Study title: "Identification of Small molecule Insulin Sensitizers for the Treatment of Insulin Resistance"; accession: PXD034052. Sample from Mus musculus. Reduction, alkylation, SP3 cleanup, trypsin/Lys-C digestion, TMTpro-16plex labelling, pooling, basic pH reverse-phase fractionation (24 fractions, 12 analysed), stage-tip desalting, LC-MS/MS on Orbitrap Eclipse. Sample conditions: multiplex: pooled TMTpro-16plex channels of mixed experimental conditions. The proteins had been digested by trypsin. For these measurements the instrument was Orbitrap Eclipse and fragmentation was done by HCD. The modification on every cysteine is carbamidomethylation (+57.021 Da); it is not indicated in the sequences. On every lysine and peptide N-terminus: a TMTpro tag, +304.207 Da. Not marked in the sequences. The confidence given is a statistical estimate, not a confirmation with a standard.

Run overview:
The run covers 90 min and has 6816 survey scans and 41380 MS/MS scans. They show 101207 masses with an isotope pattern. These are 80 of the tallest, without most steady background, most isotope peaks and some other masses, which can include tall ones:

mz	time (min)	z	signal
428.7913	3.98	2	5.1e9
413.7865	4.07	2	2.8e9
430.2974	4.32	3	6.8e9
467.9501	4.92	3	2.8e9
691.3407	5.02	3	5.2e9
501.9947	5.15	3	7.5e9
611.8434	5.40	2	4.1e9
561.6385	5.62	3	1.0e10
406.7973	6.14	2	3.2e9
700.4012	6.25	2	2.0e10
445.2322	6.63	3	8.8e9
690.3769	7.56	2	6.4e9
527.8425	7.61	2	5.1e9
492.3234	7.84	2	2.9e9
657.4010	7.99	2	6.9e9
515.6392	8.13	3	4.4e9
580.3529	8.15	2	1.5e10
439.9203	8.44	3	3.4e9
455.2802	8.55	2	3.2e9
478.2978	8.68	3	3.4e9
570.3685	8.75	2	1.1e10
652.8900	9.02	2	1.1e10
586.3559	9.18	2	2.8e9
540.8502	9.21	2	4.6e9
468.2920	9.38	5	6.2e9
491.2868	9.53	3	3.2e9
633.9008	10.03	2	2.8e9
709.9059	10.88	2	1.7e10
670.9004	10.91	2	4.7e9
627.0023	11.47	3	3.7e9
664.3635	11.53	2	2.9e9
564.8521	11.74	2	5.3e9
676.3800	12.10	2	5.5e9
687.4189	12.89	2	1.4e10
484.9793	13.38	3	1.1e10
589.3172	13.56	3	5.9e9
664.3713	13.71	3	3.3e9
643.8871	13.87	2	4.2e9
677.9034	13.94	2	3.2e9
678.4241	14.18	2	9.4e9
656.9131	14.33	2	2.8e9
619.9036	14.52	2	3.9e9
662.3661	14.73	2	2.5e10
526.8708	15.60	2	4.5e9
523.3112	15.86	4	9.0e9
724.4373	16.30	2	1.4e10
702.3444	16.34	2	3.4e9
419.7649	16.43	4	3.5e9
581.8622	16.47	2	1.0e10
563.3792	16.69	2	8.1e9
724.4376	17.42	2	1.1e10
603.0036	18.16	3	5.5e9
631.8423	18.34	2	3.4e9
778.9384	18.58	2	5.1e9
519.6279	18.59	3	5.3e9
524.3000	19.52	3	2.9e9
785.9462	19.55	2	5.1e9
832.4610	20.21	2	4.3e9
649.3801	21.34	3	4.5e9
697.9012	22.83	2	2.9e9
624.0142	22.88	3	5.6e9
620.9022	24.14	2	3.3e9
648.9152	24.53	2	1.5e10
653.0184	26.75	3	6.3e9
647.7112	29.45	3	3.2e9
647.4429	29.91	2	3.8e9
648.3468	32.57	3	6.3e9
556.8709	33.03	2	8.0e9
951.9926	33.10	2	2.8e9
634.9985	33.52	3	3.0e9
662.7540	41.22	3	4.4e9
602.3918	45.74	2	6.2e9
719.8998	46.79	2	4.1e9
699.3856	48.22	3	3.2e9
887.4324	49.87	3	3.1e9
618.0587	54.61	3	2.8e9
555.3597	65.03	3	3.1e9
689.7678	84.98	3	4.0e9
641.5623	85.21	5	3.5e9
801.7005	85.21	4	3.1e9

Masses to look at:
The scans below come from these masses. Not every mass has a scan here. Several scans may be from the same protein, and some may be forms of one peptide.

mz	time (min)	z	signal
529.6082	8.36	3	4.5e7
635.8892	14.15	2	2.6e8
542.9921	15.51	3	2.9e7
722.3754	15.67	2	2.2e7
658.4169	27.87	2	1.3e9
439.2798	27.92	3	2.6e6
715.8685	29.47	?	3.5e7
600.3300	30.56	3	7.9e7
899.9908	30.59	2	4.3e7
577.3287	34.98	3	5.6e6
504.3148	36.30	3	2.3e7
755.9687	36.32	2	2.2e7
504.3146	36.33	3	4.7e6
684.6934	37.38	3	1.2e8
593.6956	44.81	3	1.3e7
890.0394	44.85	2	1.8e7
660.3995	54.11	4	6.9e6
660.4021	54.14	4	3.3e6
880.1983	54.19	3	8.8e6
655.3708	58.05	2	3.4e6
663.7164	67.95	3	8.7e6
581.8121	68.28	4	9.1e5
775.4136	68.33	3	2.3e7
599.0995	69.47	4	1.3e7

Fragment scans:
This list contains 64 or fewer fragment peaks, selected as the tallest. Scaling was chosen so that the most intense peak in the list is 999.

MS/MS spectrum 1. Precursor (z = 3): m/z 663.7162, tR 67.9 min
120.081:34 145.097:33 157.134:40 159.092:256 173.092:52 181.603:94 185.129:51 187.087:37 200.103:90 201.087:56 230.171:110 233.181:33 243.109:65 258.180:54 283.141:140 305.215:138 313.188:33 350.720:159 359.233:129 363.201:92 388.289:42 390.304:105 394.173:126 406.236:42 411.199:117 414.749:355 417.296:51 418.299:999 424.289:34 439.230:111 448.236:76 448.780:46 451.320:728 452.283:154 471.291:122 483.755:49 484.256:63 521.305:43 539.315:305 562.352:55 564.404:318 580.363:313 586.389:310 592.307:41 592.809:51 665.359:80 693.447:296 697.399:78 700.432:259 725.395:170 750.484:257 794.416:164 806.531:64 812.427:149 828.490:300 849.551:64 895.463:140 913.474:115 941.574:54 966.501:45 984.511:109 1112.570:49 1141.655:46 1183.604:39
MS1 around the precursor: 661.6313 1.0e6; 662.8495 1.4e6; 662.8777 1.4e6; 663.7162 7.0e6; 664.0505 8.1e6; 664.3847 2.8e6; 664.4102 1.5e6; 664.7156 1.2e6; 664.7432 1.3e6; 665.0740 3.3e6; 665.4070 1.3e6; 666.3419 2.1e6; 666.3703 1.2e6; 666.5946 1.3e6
Ions assigned: 451.320: y_1+ +K, 580.363: y_2+ +E, 693.447: y_3+ +L, 806.531: y_4+ +I, 452.283: b_1+ +F, 539.315: b_2+ +S, 725.395: b_3+ +W, 812.427: b_4+ +S, 913.474: b_5+ +T, 984.511: b_6+ +A, 1112.570: b_7+ +Q, 1183.604: b_8+ +A, 562.352: y_2-H2O+, 521.305: b_2-H2O+, 794.416: b_4-H2O+, 895.463: b_5-H2O+, 966.501: b_6-H2O+, 424.289: a_1+, 697.399: a_3+, 313.188: internal QAI, 120.081: imm(F), 159.092: imm(W), 305.215: whole tag
Candidates:
1) FSWSTAQAILEK, almost certain

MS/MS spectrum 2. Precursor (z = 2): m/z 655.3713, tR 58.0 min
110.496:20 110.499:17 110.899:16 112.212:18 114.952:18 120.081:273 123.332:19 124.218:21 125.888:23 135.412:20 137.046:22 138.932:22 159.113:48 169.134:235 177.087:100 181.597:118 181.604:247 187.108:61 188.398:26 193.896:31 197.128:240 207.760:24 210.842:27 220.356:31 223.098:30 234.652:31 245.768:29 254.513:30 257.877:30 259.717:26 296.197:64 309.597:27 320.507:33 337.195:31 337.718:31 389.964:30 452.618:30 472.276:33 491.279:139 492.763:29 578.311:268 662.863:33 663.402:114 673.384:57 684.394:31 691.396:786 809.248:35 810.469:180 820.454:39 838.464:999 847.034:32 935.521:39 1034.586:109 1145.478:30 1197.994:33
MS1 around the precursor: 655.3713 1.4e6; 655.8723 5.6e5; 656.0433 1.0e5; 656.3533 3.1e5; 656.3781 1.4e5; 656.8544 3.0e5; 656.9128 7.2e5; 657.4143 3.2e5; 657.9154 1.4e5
Ions assigned: 177.087: y_2+ +SA, 472.276: y_5+ +PVV, 491.279: b_2+ +AD, 578.311: b_3+ +S, 691.396: b_4+ +L, 838.464: b_5+ +F, 935.521: b_6+ +P, 1034.586: b_7+ +V, 673.384: b_4-H2O+, 820.454: b_5-H2O+, 663.402: a_4+, 810.469: a_5+, 159.113: internal VS-CO, 169.134: internal PV-CO, 187.108: internal VS, 197.128: internal PV, 296.197: internal PVV, 120.081: imm(F)
Candidates:
1) ADSLFPVVSA, almost certain

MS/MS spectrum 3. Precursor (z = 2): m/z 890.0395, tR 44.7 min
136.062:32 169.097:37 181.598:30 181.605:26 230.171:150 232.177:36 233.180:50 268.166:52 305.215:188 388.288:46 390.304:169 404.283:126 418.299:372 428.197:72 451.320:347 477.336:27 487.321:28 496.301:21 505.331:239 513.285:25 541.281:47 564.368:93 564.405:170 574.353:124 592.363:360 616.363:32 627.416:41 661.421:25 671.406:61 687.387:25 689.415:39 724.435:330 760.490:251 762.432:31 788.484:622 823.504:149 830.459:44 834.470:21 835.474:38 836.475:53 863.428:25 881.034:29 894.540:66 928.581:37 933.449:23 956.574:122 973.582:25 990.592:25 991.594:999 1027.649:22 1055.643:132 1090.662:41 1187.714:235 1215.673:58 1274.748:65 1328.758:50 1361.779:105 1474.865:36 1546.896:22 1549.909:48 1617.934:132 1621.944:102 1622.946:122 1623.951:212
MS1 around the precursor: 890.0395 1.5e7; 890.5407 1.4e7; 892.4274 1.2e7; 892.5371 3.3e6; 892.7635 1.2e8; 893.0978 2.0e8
Ions assigned: 451.320: y_1+ +K, 564.405: y_2+ +L, 724.435: y_3+ +C, 823.504: y_4+ +V, 894.540: y_5+ +A, 991.594: y_6+ +P, 496.301: y_6++, 1090.662: y_7+ +V, 1187.714: y_8+ +P, 1274.748: y_9+ +S, 1361.779: y_10+ +S, 418.299: b_1+ +L, 505.331: b_2+ +S, 592.363: b_3+ +S, 689.415: b_4+ +P, 788.484: b_5+ +V, 956.574: b_7+ +PA, 1055.643: b_8+ +V, 1215.673: b_9+ +C, 1328.758: b_10+ +L, 487.321: b_2-H2O+, 574.353: b_3-H2O+, 671.406: b_4-H2O+, 390.304: a_1+, 477.336: a_2+, 564.368: a_3+, 661.421: a_4+, 760.490: a_5+, 928.581: a_7+, 1027.649: a_8+, 881.034: prec-H2O++, 169.097: internal PA, 268.166: internal VPA, 428.197: internal PAVC, 541.281: internal PAVCL, 305.215: whole tag
Candidates:
1) LSSPVPAVCLK, almost certain

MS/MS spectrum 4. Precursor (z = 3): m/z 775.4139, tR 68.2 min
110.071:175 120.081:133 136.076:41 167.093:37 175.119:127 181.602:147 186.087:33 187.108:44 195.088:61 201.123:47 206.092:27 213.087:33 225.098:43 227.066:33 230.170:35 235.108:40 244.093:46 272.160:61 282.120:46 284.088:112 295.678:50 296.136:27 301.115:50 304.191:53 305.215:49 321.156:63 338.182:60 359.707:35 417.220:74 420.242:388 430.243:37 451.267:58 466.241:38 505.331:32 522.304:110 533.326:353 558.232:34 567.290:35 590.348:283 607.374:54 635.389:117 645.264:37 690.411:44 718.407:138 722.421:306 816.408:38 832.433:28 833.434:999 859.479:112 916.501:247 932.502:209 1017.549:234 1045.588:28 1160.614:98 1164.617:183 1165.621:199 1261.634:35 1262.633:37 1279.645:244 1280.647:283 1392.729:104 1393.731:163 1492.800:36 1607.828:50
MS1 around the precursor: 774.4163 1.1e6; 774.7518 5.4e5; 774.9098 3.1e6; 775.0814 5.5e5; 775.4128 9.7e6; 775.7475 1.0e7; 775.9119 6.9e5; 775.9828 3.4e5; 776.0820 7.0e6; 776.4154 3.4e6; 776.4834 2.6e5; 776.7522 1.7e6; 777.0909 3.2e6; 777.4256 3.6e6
Ions assigned: 175.119: y_1+ +R, 338.182: y_2+ +Y, 451.267: y_3+ +L, 522.304: y_4+ +A, 635.389: y_5+ +L, 722.421: y_6+ +S, 859.479: y_7+ +H, 430.243: y_7++, 916.501: y_8+ +G, 1017.549: y_9+ +T, 1164.617: y_10+ +F, 1279.645: y_11+ +D, 1392.729: y_12+ +I, 420.242: b_1+ +D, 533.326: b_2+ +L, 590.348: b_3+ +G, 718.407: b_4+ +Q, 833.434: b_5+ +D, 932.502: b_6+ +V, 1045.588: b_7+ +I, 1160.614: b_8+ +D, 321.156: y_2-NH3+, 1261.634: y_11-H2O+, 816.408: b_5-NH3+, 505.331: a_2+, 690.411: a_4+, 167.093: internal GH-CO, 186.087: internal GQ, 195.088: internal GH, 201.123: internal SL, 225.098: internal HS, 244.093: internal QD, 272.160: internal SLA, 282.120: internal GHS, 296.136: internal TGH, 301.115: internal GQD, 110.071: imm(H), 120.081: imm(F), 136.076: imm(Y), 305.215: whole tag, 1165.621: y_10+ M+1, 1262.633: y_11-H2O+ M+1, 1280.647: y_11+ M+1, 1393.731: y_12+ M+1
Candidates:
1) DLGQDVIDFTGHSLALYR, almost certain

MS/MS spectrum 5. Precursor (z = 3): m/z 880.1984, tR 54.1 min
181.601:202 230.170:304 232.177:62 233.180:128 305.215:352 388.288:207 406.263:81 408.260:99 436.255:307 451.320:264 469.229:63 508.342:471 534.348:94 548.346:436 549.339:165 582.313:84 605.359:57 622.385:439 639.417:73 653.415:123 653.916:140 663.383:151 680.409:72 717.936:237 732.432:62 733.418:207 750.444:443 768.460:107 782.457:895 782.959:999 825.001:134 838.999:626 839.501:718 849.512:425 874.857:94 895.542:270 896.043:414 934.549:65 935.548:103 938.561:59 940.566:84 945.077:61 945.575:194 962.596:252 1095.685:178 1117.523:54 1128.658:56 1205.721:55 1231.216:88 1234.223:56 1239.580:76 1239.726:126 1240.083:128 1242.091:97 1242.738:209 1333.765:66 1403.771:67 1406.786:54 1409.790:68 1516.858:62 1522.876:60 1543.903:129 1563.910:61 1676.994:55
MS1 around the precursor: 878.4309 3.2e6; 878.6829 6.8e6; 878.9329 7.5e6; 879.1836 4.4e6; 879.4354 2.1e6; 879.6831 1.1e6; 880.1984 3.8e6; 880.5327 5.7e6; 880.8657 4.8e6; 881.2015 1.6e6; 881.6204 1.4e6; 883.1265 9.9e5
Ions assigned: 451.320: y_1+ +K, 508.342: y_2+ +G, 622.385: y_3+ +N, 750.444: y_4+ +Q, 849.512: y_5+ +V, 962.596: y_6+ +I, 1333.765: y_9+ +EEI, 1543.903: y_11+ +PI, 436.255: b_1+ +M, 549.339: b_2+ +L, 663.383: b_3+ +N, 1095.685: b_4+ +K, 548.346: b_4++, 653.415: b_6++ +PI, 717.936: b_7++ +E, 1563.910: b_8+ +E, 782.457: b_8++, 1676.994: b_9+ +I, 838.999: b_9++, 895.542: b_10++ +I, 945.077: b_11++ +V, 605.359: y_3-NH3+, 732.432: y_4-H2O+, 733.418: y_4-NH3+, 945.575: y_6-NH3+, 408.260: a_1+, 469.229: internal PIEE, 582.313: internal PIEEI, 305.215: whole tag, 653.916: b_6++ M+1, 782.959: b_8++ M+1, 839.501: b_9++ M+1, 896.043: b_10++ M+1
Candidates:
1) MLNKPIEEIIVQNGK, almost certain

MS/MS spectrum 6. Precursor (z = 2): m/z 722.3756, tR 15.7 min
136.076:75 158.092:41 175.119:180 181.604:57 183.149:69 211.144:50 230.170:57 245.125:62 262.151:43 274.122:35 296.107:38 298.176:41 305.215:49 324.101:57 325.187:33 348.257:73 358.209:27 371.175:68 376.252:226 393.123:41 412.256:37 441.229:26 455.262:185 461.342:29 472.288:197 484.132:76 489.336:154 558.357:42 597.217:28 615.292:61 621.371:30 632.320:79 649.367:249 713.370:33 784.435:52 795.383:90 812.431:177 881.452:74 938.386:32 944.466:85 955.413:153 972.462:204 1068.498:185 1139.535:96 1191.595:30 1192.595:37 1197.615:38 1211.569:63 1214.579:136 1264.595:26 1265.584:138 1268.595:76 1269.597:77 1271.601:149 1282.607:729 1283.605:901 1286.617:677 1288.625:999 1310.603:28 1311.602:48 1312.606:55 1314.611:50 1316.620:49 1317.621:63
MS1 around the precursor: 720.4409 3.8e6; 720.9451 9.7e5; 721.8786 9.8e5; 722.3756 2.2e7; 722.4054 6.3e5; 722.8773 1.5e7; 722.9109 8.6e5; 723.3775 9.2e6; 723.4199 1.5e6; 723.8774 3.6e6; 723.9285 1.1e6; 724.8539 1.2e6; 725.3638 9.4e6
Ions assigned: 175.119: y_1+ +R, 262.151: y_2+ +S, 472.288: y_4+ +PL, 632.320: y_5+ +C, 795.383: y_6+ +Y, 955.413: y_7+ +C, 1068.498: y_8+ +I, 376.252: b_1+ +A, 489.336: b_2+ +I, 649.367: b_3+ +C, 812.431: b_4+ +Y, 972.462: b_5+ +C, 158.092: y_1-NH3+, 245.125: y_2-NH3+, 358.209: y_3-NH3+, 455.262: y_4-NH3+, 615.292: y_5-NH3+, 938.386: y_7-NH3+, 348.257: a_1+, 461.342: a_2+, 621.371: a_3+, 784.435: a_4+, 944.466: a_5+, 713.370: prec-H2O++, 298.176: internal PLS, 371.175: internal CPL, 484.132: internal CYC, 597.217: internal ICYC, 136.076: imm(Y), 305.215: whole tag
Candidates:
1) AICYCPLSR, almost certain

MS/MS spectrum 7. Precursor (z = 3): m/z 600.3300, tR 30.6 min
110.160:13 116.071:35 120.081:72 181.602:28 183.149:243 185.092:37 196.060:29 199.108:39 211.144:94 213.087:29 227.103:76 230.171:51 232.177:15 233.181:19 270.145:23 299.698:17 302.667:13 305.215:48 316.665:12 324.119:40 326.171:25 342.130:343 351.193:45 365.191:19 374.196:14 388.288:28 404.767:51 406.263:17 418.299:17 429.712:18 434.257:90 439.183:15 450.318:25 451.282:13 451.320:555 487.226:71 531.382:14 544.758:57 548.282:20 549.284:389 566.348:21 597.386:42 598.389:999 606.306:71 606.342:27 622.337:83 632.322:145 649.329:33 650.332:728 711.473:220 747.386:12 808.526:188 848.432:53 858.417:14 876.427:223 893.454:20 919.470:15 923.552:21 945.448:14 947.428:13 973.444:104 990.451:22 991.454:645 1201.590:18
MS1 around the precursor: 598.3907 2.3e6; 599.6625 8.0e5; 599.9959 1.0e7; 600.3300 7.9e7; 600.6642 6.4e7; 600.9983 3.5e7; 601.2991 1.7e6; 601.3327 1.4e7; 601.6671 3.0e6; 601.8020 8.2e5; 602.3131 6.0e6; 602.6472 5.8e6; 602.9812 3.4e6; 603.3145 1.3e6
Ions assigned: 451.320: y_1+ +K, 598.389: y_2+ +F, 299.698: y_2++, 711.473: y_3+ +L, 808.526: y_4+ +P, 404.767: y_4++, 923.552: y_5+ +D, 434.257: b_1+ +E, 549.284: b_2+ +D, 650.332: b_3+ +T, 747.386: b_4+ +P, 876.427: b_5+ +E, 991.454: b_6+ +D, 1201.590: b_8+ +PL, 632.322: b_3-H2O+, 858.417: b_5-H2O+, 973.444: b_6-H2O+, 406.263: a_1+, 622.337: a_3+, 848.432: a_5+, 183.149: internal PL-CO, 185.092: internal DP-CO, 199.108: internal TP, 211.144: internal PL, 213.087: internal DP, 227.103: internal PE, 324.119: internal PED-H2O, 326.171: internal DPL, 342.130: internal PED, 439.183: internal PEDP, 120.081: imm(F), 305.215: whole tag
Candidates:
1) EDTPEDPLFK, almost certain

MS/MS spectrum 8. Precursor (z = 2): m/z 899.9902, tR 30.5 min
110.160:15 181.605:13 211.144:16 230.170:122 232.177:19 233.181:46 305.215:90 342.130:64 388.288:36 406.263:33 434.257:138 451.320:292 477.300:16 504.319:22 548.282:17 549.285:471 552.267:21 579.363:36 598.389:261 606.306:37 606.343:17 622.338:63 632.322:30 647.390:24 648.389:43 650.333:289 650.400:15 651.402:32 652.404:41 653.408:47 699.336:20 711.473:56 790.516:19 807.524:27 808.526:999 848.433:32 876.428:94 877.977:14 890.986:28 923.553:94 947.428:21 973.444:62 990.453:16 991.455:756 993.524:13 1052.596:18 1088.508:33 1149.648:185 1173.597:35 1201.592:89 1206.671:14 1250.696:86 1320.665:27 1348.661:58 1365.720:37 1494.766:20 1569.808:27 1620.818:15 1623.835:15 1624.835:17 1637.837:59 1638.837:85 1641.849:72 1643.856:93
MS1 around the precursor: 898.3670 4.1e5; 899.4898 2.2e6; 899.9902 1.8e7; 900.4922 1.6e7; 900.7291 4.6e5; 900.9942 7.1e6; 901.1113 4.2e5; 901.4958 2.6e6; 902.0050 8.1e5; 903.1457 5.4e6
Same neutral mass as scan 7, in a different charge state and at about the same time. The peaks in common include scan 7's b_5+, b_6+, b_8+, y_1+, y_2+, y_3+, y_4+ and y_5+.
Ions assigned: 451.320: y_1+ +K, 598.389: y_2+ +F, 711.473: y_3+ +L, 808.526: y_4+ +P, 923.553: y_5+ +D, 1052.596: y_6+ +E, 1149.648: y_7+ +P, 1250.696: y_8+ +T, 1365.720: y_9+ +D, 434.257: b_1+ +E, 549.285: b_2+ +D, 650.333: b_3+ +T, 876.428: b_5+ +PE, 991.455: b_6+ +D, 1088.508: b_7+ +P, 1201.592: b_8+ +L, 1348.661: b_9+ +F, 790.516: y_4-H2O+, 632.322: b_3-H2O+, 973.444: b_6-H2O+, 406.263: a_1+, 622.338: a_3+, 848.433: a_5+, 1173.597: a_8+, 1320.665: a_9+, 890.986: prec-H2O++, 211.144: internal PL, 342.130: internal PED, 552.267: internal PEDPL, 699.336: internal PEDPLF, 305.215: whole tag
Candidates:
1) EDTPEDPLFK, almost certain

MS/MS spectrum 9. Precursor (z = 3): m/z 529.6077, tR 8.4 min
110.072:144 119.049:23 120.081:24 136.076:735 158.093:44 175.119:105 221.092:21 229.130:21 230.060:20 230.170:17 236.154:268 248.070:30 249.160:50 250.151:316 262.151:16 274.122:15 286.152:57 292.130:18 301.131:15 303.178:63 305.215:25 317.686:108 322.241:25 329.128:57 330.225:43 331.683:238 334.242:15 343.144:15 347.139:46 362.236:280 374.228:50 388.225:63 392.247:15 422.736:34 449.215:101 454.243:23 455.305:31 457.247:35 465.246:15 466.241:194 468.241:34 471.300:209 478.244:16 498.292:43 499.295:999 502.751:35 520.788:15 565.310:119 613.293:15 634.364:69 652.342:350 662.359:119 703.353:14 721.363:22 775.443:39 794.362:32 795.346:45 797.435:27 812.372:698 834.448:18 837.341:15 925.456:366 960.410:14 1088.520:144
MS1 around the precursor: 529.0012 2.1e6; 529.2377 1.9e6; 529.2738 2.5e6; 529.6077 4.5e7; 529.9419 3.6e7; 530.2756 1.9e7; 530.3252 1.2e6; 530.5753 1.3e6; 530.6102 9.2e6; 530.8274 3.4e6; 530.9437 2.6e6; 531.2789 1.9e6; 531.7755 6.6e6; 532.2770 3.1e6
Ions assigned: 175.119: y_1+ +R, 303.178: y_3+ +GA, 466.241: y_4+ +Y, 565.310: y_5+ +V, 652.342: y_6+ +S, 812.372: y_7+ +C, 925.456: y_8+ +L, 1088.520: y_9+ +Y, 613.293: y_10++ +H, 362.236: b_1+ +G, 499.295: b_2+ +H, 250.151: b_2++, 662.359: b_3+ +Y, 331.683: b_3++, 775.443: b_4+ +L, 388.225: b_4++, 468.241: b_5++ +C, 158.093: y_1-NH3+, 229.130: y_2-NH3+, 286.152: y_3-NH3+, 449.215: y_4-NH3+, 794.362: y_7-H2O+, 795.346: y_7-NH3+, 502.751: b_6-H2O++, 334.242: a_1+, 471.300: a_2+, 634.364: a_3+, 221.092: internal YG, 230.060: internal CS-H2O, 248.070: internal CS, 274.122: internal LC, 292.130: internal YGA, 301.131: internal HY, 329.128: internal CSV-H2O, 347.139: internal CSV, 110.072: imm(H), 136.076: imm(Y), 305.215: whole tag
Candidates:
1) GHYLCSVYGAR, almost certain

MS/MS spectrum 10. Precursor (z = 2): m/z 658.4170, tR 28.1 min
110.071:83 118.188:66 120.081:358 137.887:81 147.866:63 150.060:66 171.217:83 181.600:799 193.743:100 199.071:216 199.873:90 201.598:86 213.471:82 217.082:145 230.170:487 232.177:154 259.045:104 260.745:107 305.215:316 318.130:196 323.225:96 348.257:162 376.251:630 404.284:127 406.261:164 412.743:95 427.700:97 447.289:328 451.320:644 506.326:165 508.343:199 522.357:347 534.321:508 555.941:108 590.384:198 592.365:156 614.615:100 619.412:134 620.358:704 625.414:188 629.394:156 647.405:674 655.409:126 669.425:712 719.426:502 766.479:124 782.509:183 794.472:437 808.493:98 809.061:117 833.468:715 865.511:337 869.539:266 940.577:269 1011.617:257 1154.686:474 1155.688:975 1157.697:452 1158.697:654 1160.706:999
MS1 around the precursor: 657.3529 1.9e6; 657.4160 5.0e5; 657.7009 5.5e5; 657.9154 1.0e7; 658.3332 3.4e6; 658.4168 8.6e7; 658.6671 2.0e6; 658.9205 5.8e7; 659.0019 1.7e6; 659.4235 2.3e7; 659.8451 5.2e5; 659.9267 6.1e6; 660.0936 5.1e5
Ions assigned: 451.320: y_1+ +K, 522.357: y_2+ +A, 669.425: y_3+ +F, 782.509: y_4+ +I, 869.539: y_5+ +S, 940.577: y_6+ +A, 376.251: b_1+ +A, 447.289: b_2+ +A, 534.321: b_3+ +S, 647.405: b_4+ +I, 794.472: b_5+ +F, 865.511: b_6+ +A, 629.394: b_4-H2O+, 348.257: a_1+, 506.326: a_3+, 619.412: a_4+, 766.479: a_5+, 120.081: imm(F), 305.215: whole tag
Candidates:
1) AASIFAK, almost certain

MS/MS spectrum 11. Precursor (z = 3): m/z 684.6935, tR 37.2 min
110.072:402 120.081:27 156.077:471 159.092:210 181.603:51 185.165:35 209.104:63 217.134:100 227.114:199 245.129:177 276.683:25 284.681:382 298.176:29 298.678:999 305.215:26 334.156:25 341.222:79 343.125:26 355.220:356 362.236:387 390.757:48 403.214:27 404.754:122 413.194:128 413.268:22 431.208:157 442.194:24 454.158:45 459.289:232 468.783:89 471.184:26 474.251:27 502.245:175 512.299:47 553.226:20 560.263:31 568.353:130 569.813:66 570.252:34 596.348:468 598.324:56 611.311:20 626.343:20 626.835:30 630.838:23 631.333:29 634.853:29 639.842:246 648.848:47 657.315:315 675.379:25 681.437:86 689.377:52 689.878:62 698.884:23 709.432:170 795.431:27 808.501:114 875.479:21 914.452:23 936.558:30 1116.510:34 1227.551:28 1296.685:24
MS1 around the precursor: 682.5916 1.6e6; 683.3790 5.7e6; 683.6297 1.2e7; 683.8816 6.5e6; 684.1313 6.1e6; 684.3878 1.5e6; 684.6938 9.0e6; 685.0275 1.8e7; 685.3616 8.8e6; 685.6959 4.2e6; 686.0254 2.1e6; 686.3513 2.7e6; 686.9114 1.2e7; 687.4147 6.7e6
Ions assigned: none made
Candidates: not identified

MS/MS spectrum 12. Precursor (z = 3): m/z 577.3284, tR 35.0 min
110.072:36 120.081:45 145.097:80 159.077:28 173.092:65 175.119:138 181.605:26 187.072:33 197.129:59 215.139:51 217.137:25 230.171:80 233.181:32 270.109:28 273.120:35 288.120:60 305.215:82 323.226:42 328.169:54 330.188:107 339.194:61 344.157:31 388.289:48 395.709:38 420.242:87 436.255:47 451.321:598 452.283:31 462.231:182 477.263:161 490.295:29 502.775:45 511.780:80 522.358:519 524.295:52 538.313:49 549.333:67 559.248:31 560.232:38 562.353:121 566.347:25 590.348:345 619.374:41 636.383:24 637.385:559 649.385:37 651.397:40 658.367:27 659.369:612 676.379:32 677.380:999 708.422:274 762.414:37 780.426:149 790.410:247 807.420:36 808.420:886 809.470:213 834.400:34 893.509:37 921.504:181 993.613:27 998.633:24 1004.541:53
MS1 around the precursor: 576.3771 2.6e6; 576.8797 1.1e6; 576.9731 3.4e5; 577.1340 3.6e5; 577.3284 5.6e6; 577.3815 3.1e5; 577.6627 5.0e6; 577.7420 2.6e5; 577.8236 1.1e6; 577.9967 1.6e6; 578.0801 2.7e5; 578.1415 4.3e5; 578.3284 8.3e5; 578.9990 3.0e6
Ions assigned: 451.321: y_1+ +K, 522.358: y_2+ +A, 637.385: y_3+ +D, 708.422: y_4+ +A, 809.470: y_5+ +T, 420.242: b_1+ +D, 477.263: b_2+ +G, 590.348: b_3+ +I, 677.380: b_4+ +S, 808.420: b_5+ +M, 921.504: b_6+ +L, 619.374: y_3-H2O+, 659.369: b_4-H2O+, 790.410: b_5-H2O+, 1004.541: b_7-H2O+, 562.353: a_3+, 649.385: a_4+, 780.426: a_5+, 893.509: a_6+, 145.097: internal TA-CO, 159.077: internal AD-CO, 173.092: internal TA, 187.072: internal AD, 197.129: internal LT-H2O, 215.139: internal LT, 270.109: internal TAD-H2O, 288.120: internal TAD, 305.215: whole tag
Candidates:
1) DGISMLTADAK, almost certain

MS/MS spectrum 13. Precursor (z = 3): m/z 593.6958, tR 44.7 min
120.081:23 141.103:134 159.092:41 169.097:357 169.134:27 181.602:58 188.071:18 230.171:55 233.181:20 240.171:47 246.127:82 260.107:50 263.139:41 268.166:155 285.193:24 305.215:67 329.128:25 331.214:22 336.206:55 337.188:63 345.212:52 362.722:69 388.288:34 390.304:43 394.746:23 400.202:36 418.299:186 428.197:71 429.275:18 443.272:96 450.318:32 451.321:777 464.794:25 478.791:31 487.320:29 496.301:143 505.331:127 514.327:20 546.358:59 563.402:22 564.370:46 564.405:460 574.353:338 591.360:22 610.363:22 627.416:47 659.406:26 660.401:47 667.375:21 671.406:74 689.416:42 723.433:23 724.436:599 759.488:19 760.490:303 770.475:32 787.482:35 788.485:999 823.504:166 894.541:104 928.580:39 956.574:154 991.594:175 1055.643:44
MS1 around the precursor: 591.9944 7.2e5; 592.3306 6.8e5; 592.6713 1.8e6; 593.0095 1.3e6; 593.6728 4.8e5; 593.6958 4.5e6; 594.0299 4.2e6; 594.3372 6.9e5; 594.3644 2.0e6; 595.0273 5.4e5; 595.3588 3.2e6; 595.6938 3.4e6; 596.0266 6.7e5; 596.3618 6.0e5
Same neutral mass as scan 3, in a different charge state and at about the same time. Recurring here: that scan's b_8+, y_1+, y_2+, y_3+, y_4+, y_5+, y_6+ and y_6++.
Ions assigned: 451.321: y_1+ +K, 564.405: y_2+ +L, 724.436: y_3+ +C, 362.722: y_3++, 823.504: y_4+ +V, 894.541: y_5+ +A, 991.594: y_6+ +P, 496.301: y_6++, 418.299: b_1+ +L, 505.331: b_2+ +S, 689.416: b_4+ +SP, 788.485: b_5+ +V, 956.574: b_7+ +PA, 1055.643: b_8+ +V, 487.320: b_2-H2O+, 574.353: b_3-H2O+, 671.406: b_4-H2O+, 770.475: b_5-H2O+, 390.304: a_1+, 564.370: a_3+, 760.490: a_5+, 928.580: a_7+, 141.103: internal PA-CO, 169.097: internal PA, 260.107: internal VC, 268.166: internal VPA, 428.197: internal PAVC, 305.215: whole tag
Candidates:
1) LSSPVPAVCLK, almost certain

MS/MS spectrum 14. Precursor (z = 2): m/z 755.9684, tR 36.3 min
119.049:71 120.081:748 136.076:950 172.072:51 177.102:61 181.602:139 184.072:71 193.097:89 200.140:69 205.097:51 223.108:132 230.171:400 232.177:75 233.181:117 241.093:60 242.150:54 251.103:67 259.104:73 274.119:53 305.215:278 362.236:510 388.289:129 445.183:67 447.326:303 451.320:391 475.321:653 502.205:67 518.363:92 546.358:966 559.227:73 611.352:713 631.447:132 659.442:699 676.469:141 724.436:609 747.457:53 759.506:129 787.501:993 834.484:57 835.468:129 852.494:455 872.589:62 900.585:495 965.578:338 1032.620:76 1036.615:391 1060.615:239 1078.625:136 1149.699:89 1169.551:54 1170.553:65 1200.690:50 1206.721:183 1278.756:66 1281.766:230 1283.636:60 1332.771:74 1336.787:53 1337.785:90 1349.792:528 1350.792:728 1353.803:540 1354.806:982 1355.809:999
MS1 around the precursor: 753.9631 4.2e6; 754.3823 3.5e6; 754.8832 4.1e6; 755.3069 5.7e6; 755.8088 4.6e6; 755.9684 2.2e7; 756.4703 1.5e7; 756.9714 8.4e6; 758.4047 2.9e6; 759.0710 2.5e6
Ions assigned: 451.320: y_1+ +K, 611.352: y_2+ +C, 724.436: y_3+ +L, 852.494: y_4+ +Q, 965.578: y_5+ +L, 1036.615: y_6+ +A, 1149.699: y_7+ +I, 362.236: b_1+ +G, 475.321: b_2+ +I, 546.358: b_3+ +A, 659.442: b_4+ +L, 787.501: b_5+ +Q, 900.585: b_6+ +L, 1060.615: b_7+ +C, 834.484: y_4-H2O+, 835.468: y_4-NH3+, 447.326: a_2+, 518.363: a_3+, 631.447: a_4+, 759.506: a_5+, 872.589: a_6+, 1032.620: a_7+, 747.457: prec-NH3++, 242.150: internal LQ, 305.215: whole tag
Candidates:
1) GIALQLCK, almost certain

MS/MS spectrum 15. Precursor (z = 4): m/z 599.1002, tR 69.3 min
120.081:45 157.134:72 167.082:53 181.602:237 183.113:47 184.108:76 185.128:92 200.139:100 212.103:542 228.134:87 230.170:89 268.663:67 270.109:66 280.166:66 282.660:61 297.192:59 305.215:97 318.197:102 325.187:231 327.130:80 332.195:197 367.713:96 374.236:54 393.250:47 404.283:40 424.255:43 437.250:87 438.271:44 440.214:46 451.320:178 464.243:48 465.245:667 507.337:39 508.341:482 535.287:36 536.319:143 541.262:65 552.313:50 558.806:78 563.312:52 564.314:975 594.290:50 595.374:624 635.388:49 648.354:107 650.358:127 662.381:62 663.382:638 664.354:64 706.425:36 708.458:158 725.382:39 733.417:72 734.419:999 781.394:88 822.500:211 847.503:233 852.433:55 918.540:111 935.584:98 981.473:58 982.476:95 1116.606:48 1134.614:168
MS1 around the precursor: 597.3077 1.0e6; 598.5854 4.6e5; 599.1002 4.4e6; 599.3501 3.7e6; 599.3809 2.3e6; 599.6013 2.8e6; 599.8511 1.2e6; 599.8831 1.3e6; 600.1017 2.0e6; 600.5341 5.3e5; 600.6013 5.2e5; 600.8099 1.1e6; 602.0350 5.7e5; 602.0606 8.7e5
Ions assigned: 451.320: y_1+ +K, 508.341: y_2+ +G, 595.374: y_3+ +S, 708.458: y_4+ +L, 822.500: y_5+ +N, 935.584: y_6+ +L, 465.245: b_1+ +C, 564.314: b_2+ +V, 663.382: b_3+ +V, 734.419: b_4+ +A, 847.503: b_5+ +L, 918.540: b_6+ +A, 1134.614: b_8+ +TD, 1116.606: b_8-H2O+, 437.250: a_1+, 536.319: a_2+, 635.388: a_3+, 706.425: a_4+, 157.134: internal AL-CO, 184.108: internal PN-CO, 185.128: internal AL, 200.139: internal NI-CO, 212.103: internal PN, 228.134: internal NI, 325.187: internal PNI, 327.130: internal DPN, 438.271: internal PNIL, 440.214: internal DPNI, 552.313: internal PNILN, 305.215: whole tag
Candidates:
1) CVVALATDPNILNLSGK, almost certain

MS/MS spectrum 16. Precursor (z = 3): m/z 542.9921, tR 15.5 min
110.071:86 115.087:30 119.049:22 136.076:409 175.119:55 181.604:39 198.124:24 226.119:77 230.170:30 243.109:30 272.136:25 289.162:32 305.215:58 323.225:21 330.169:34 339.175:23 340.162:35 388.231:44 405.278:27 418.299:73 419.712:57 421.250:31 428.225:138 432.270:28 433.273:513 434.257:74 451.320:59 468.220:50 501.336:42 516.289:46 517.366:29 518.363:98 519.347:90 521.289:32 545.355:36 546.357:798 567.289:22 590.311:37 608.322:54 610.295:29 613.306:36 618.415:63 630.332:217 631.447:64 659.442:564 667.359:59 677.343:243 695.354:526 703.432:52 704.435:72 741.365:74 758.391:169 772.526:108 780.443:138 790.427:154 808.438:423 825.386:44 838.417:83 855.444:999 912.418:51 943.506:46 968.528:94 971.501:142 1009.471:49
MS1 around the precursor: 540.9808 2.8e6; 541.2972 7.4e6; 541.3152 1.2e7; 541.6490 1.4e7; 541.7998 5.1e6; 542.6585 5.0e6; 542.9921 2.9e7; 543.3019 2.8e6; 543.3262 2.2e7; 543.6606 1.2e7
Ions assigned: 175.119: y_1+ +R, 289.162: y_2+ +N, 388.231: y_3+ +V, 516.289: y_4+ +Q, 630.332: y_5+ +N, 758.391: y_6+ +Q, 855.444: y_7+ +P, 428.225: y_7++, 968.528: y_8+ +I, 433.273: b_1+ +Q, 546.357: b_2+ +I, 659.442: b_3+ +I, 772.526: b_4+ +I, 272.136: y_2-NH3+, 613.306: y_5-NH3+, 741.365: y_6-NH3+, 838.417: y_7-NH3+, 419.712: y_7-NH3++, 405.278: a_1+, 518.363: a_2+, 631.447: a_3+, 198.124: internal PQ-CO, 226.119: internal PQ, 243.109: internal QN, 340.162: internal PQN, 468.220: internal PQNQ, 567.289: internal PQNQV, 305.215: whole tag
Candidates:
1) QIIIPQNQVNR, almost certain

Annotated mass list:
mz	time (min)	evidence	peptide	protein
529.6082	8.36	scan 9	GHYLCSVYGAR	Dhrs1
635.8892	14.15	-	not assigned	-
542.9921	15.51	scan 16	QIIIPQNQVNR	Gdi2 (or a close relative)
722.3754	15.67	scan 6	AICYCPLSR	Rnaseh2a
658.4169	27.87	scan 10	AASIFAK	Rnaseh2a
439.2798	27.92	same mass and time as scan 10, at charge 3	AASIFAK	Rnaseh2a
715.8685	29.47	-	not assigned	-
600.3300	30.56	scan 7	EDTPEDPLFK	Dhrs1
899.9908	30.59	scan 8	EDTPEDPLFK	Dhrs1
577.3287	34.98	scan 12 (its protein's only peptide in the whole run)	DGISMLTADAK	F11r (rests on one peptide)
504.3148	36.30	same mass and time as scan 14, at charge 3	GIALQLCK	Dhrs1
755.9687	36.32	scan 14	GIALQLCK	Dhrs1
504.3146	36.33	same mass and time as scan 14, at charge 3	GIALQLCK	Dhrs1
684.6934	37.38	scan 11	not assigned	-
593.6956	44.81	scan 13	LSSPVPAVCLK	Rnaseh2a
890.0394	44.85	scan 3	LSSPVPAVCLK	Rnaseh2a
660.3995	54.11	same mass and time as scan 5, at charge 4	MLNKPIEEIIVQNGK	Gdi2
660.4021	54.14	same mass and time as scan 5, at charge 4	MLNKPIEEIIVQNGK	Gdi2
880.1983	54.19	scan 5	MLNKPIEEIIVQNGK	Gdi2
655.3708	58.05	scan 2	ADSLFPVVSA	Rnaseh2a
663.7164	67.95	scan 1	FSWSTAQAILEK	Rnaseh2a
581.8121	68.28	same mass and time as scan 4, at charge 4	DLGQDVIDFTGHSLALYR	Gdi2
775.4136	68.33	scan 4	DLGQDVIDFTGHSLALYR	Gdi2
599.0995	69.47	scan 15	CVVALATDPNILNLSGK	Dhrs1

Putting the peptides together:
- Scans 1, 2, 3, 6, 10 and 13: 5 peptides of Ribonuclease H2 subunit A (Rnaseh2a, Q9CWY8). These scans cover residues 16-26, 48-56, 169-184 and 237-248 of its 301 residues.
- Scans 4, 5 and 16: 3 peptides of Rab GDP dissociation inhibitor beta (Gdi2, Q61598). These scans cover residues 176-193, 250-264 and 318-328 of its 445 residues. 1 of the peptides could also come from a close relative.
- Scans 7, 8, 9, 14 and 15: 4 peptides of Dehydrogenase/reductase SDR family member 1 (Dhrs1, Q99L04). These scans cover residues 22-29, 126-136, 208-217 and 235-251 of its 313 residues.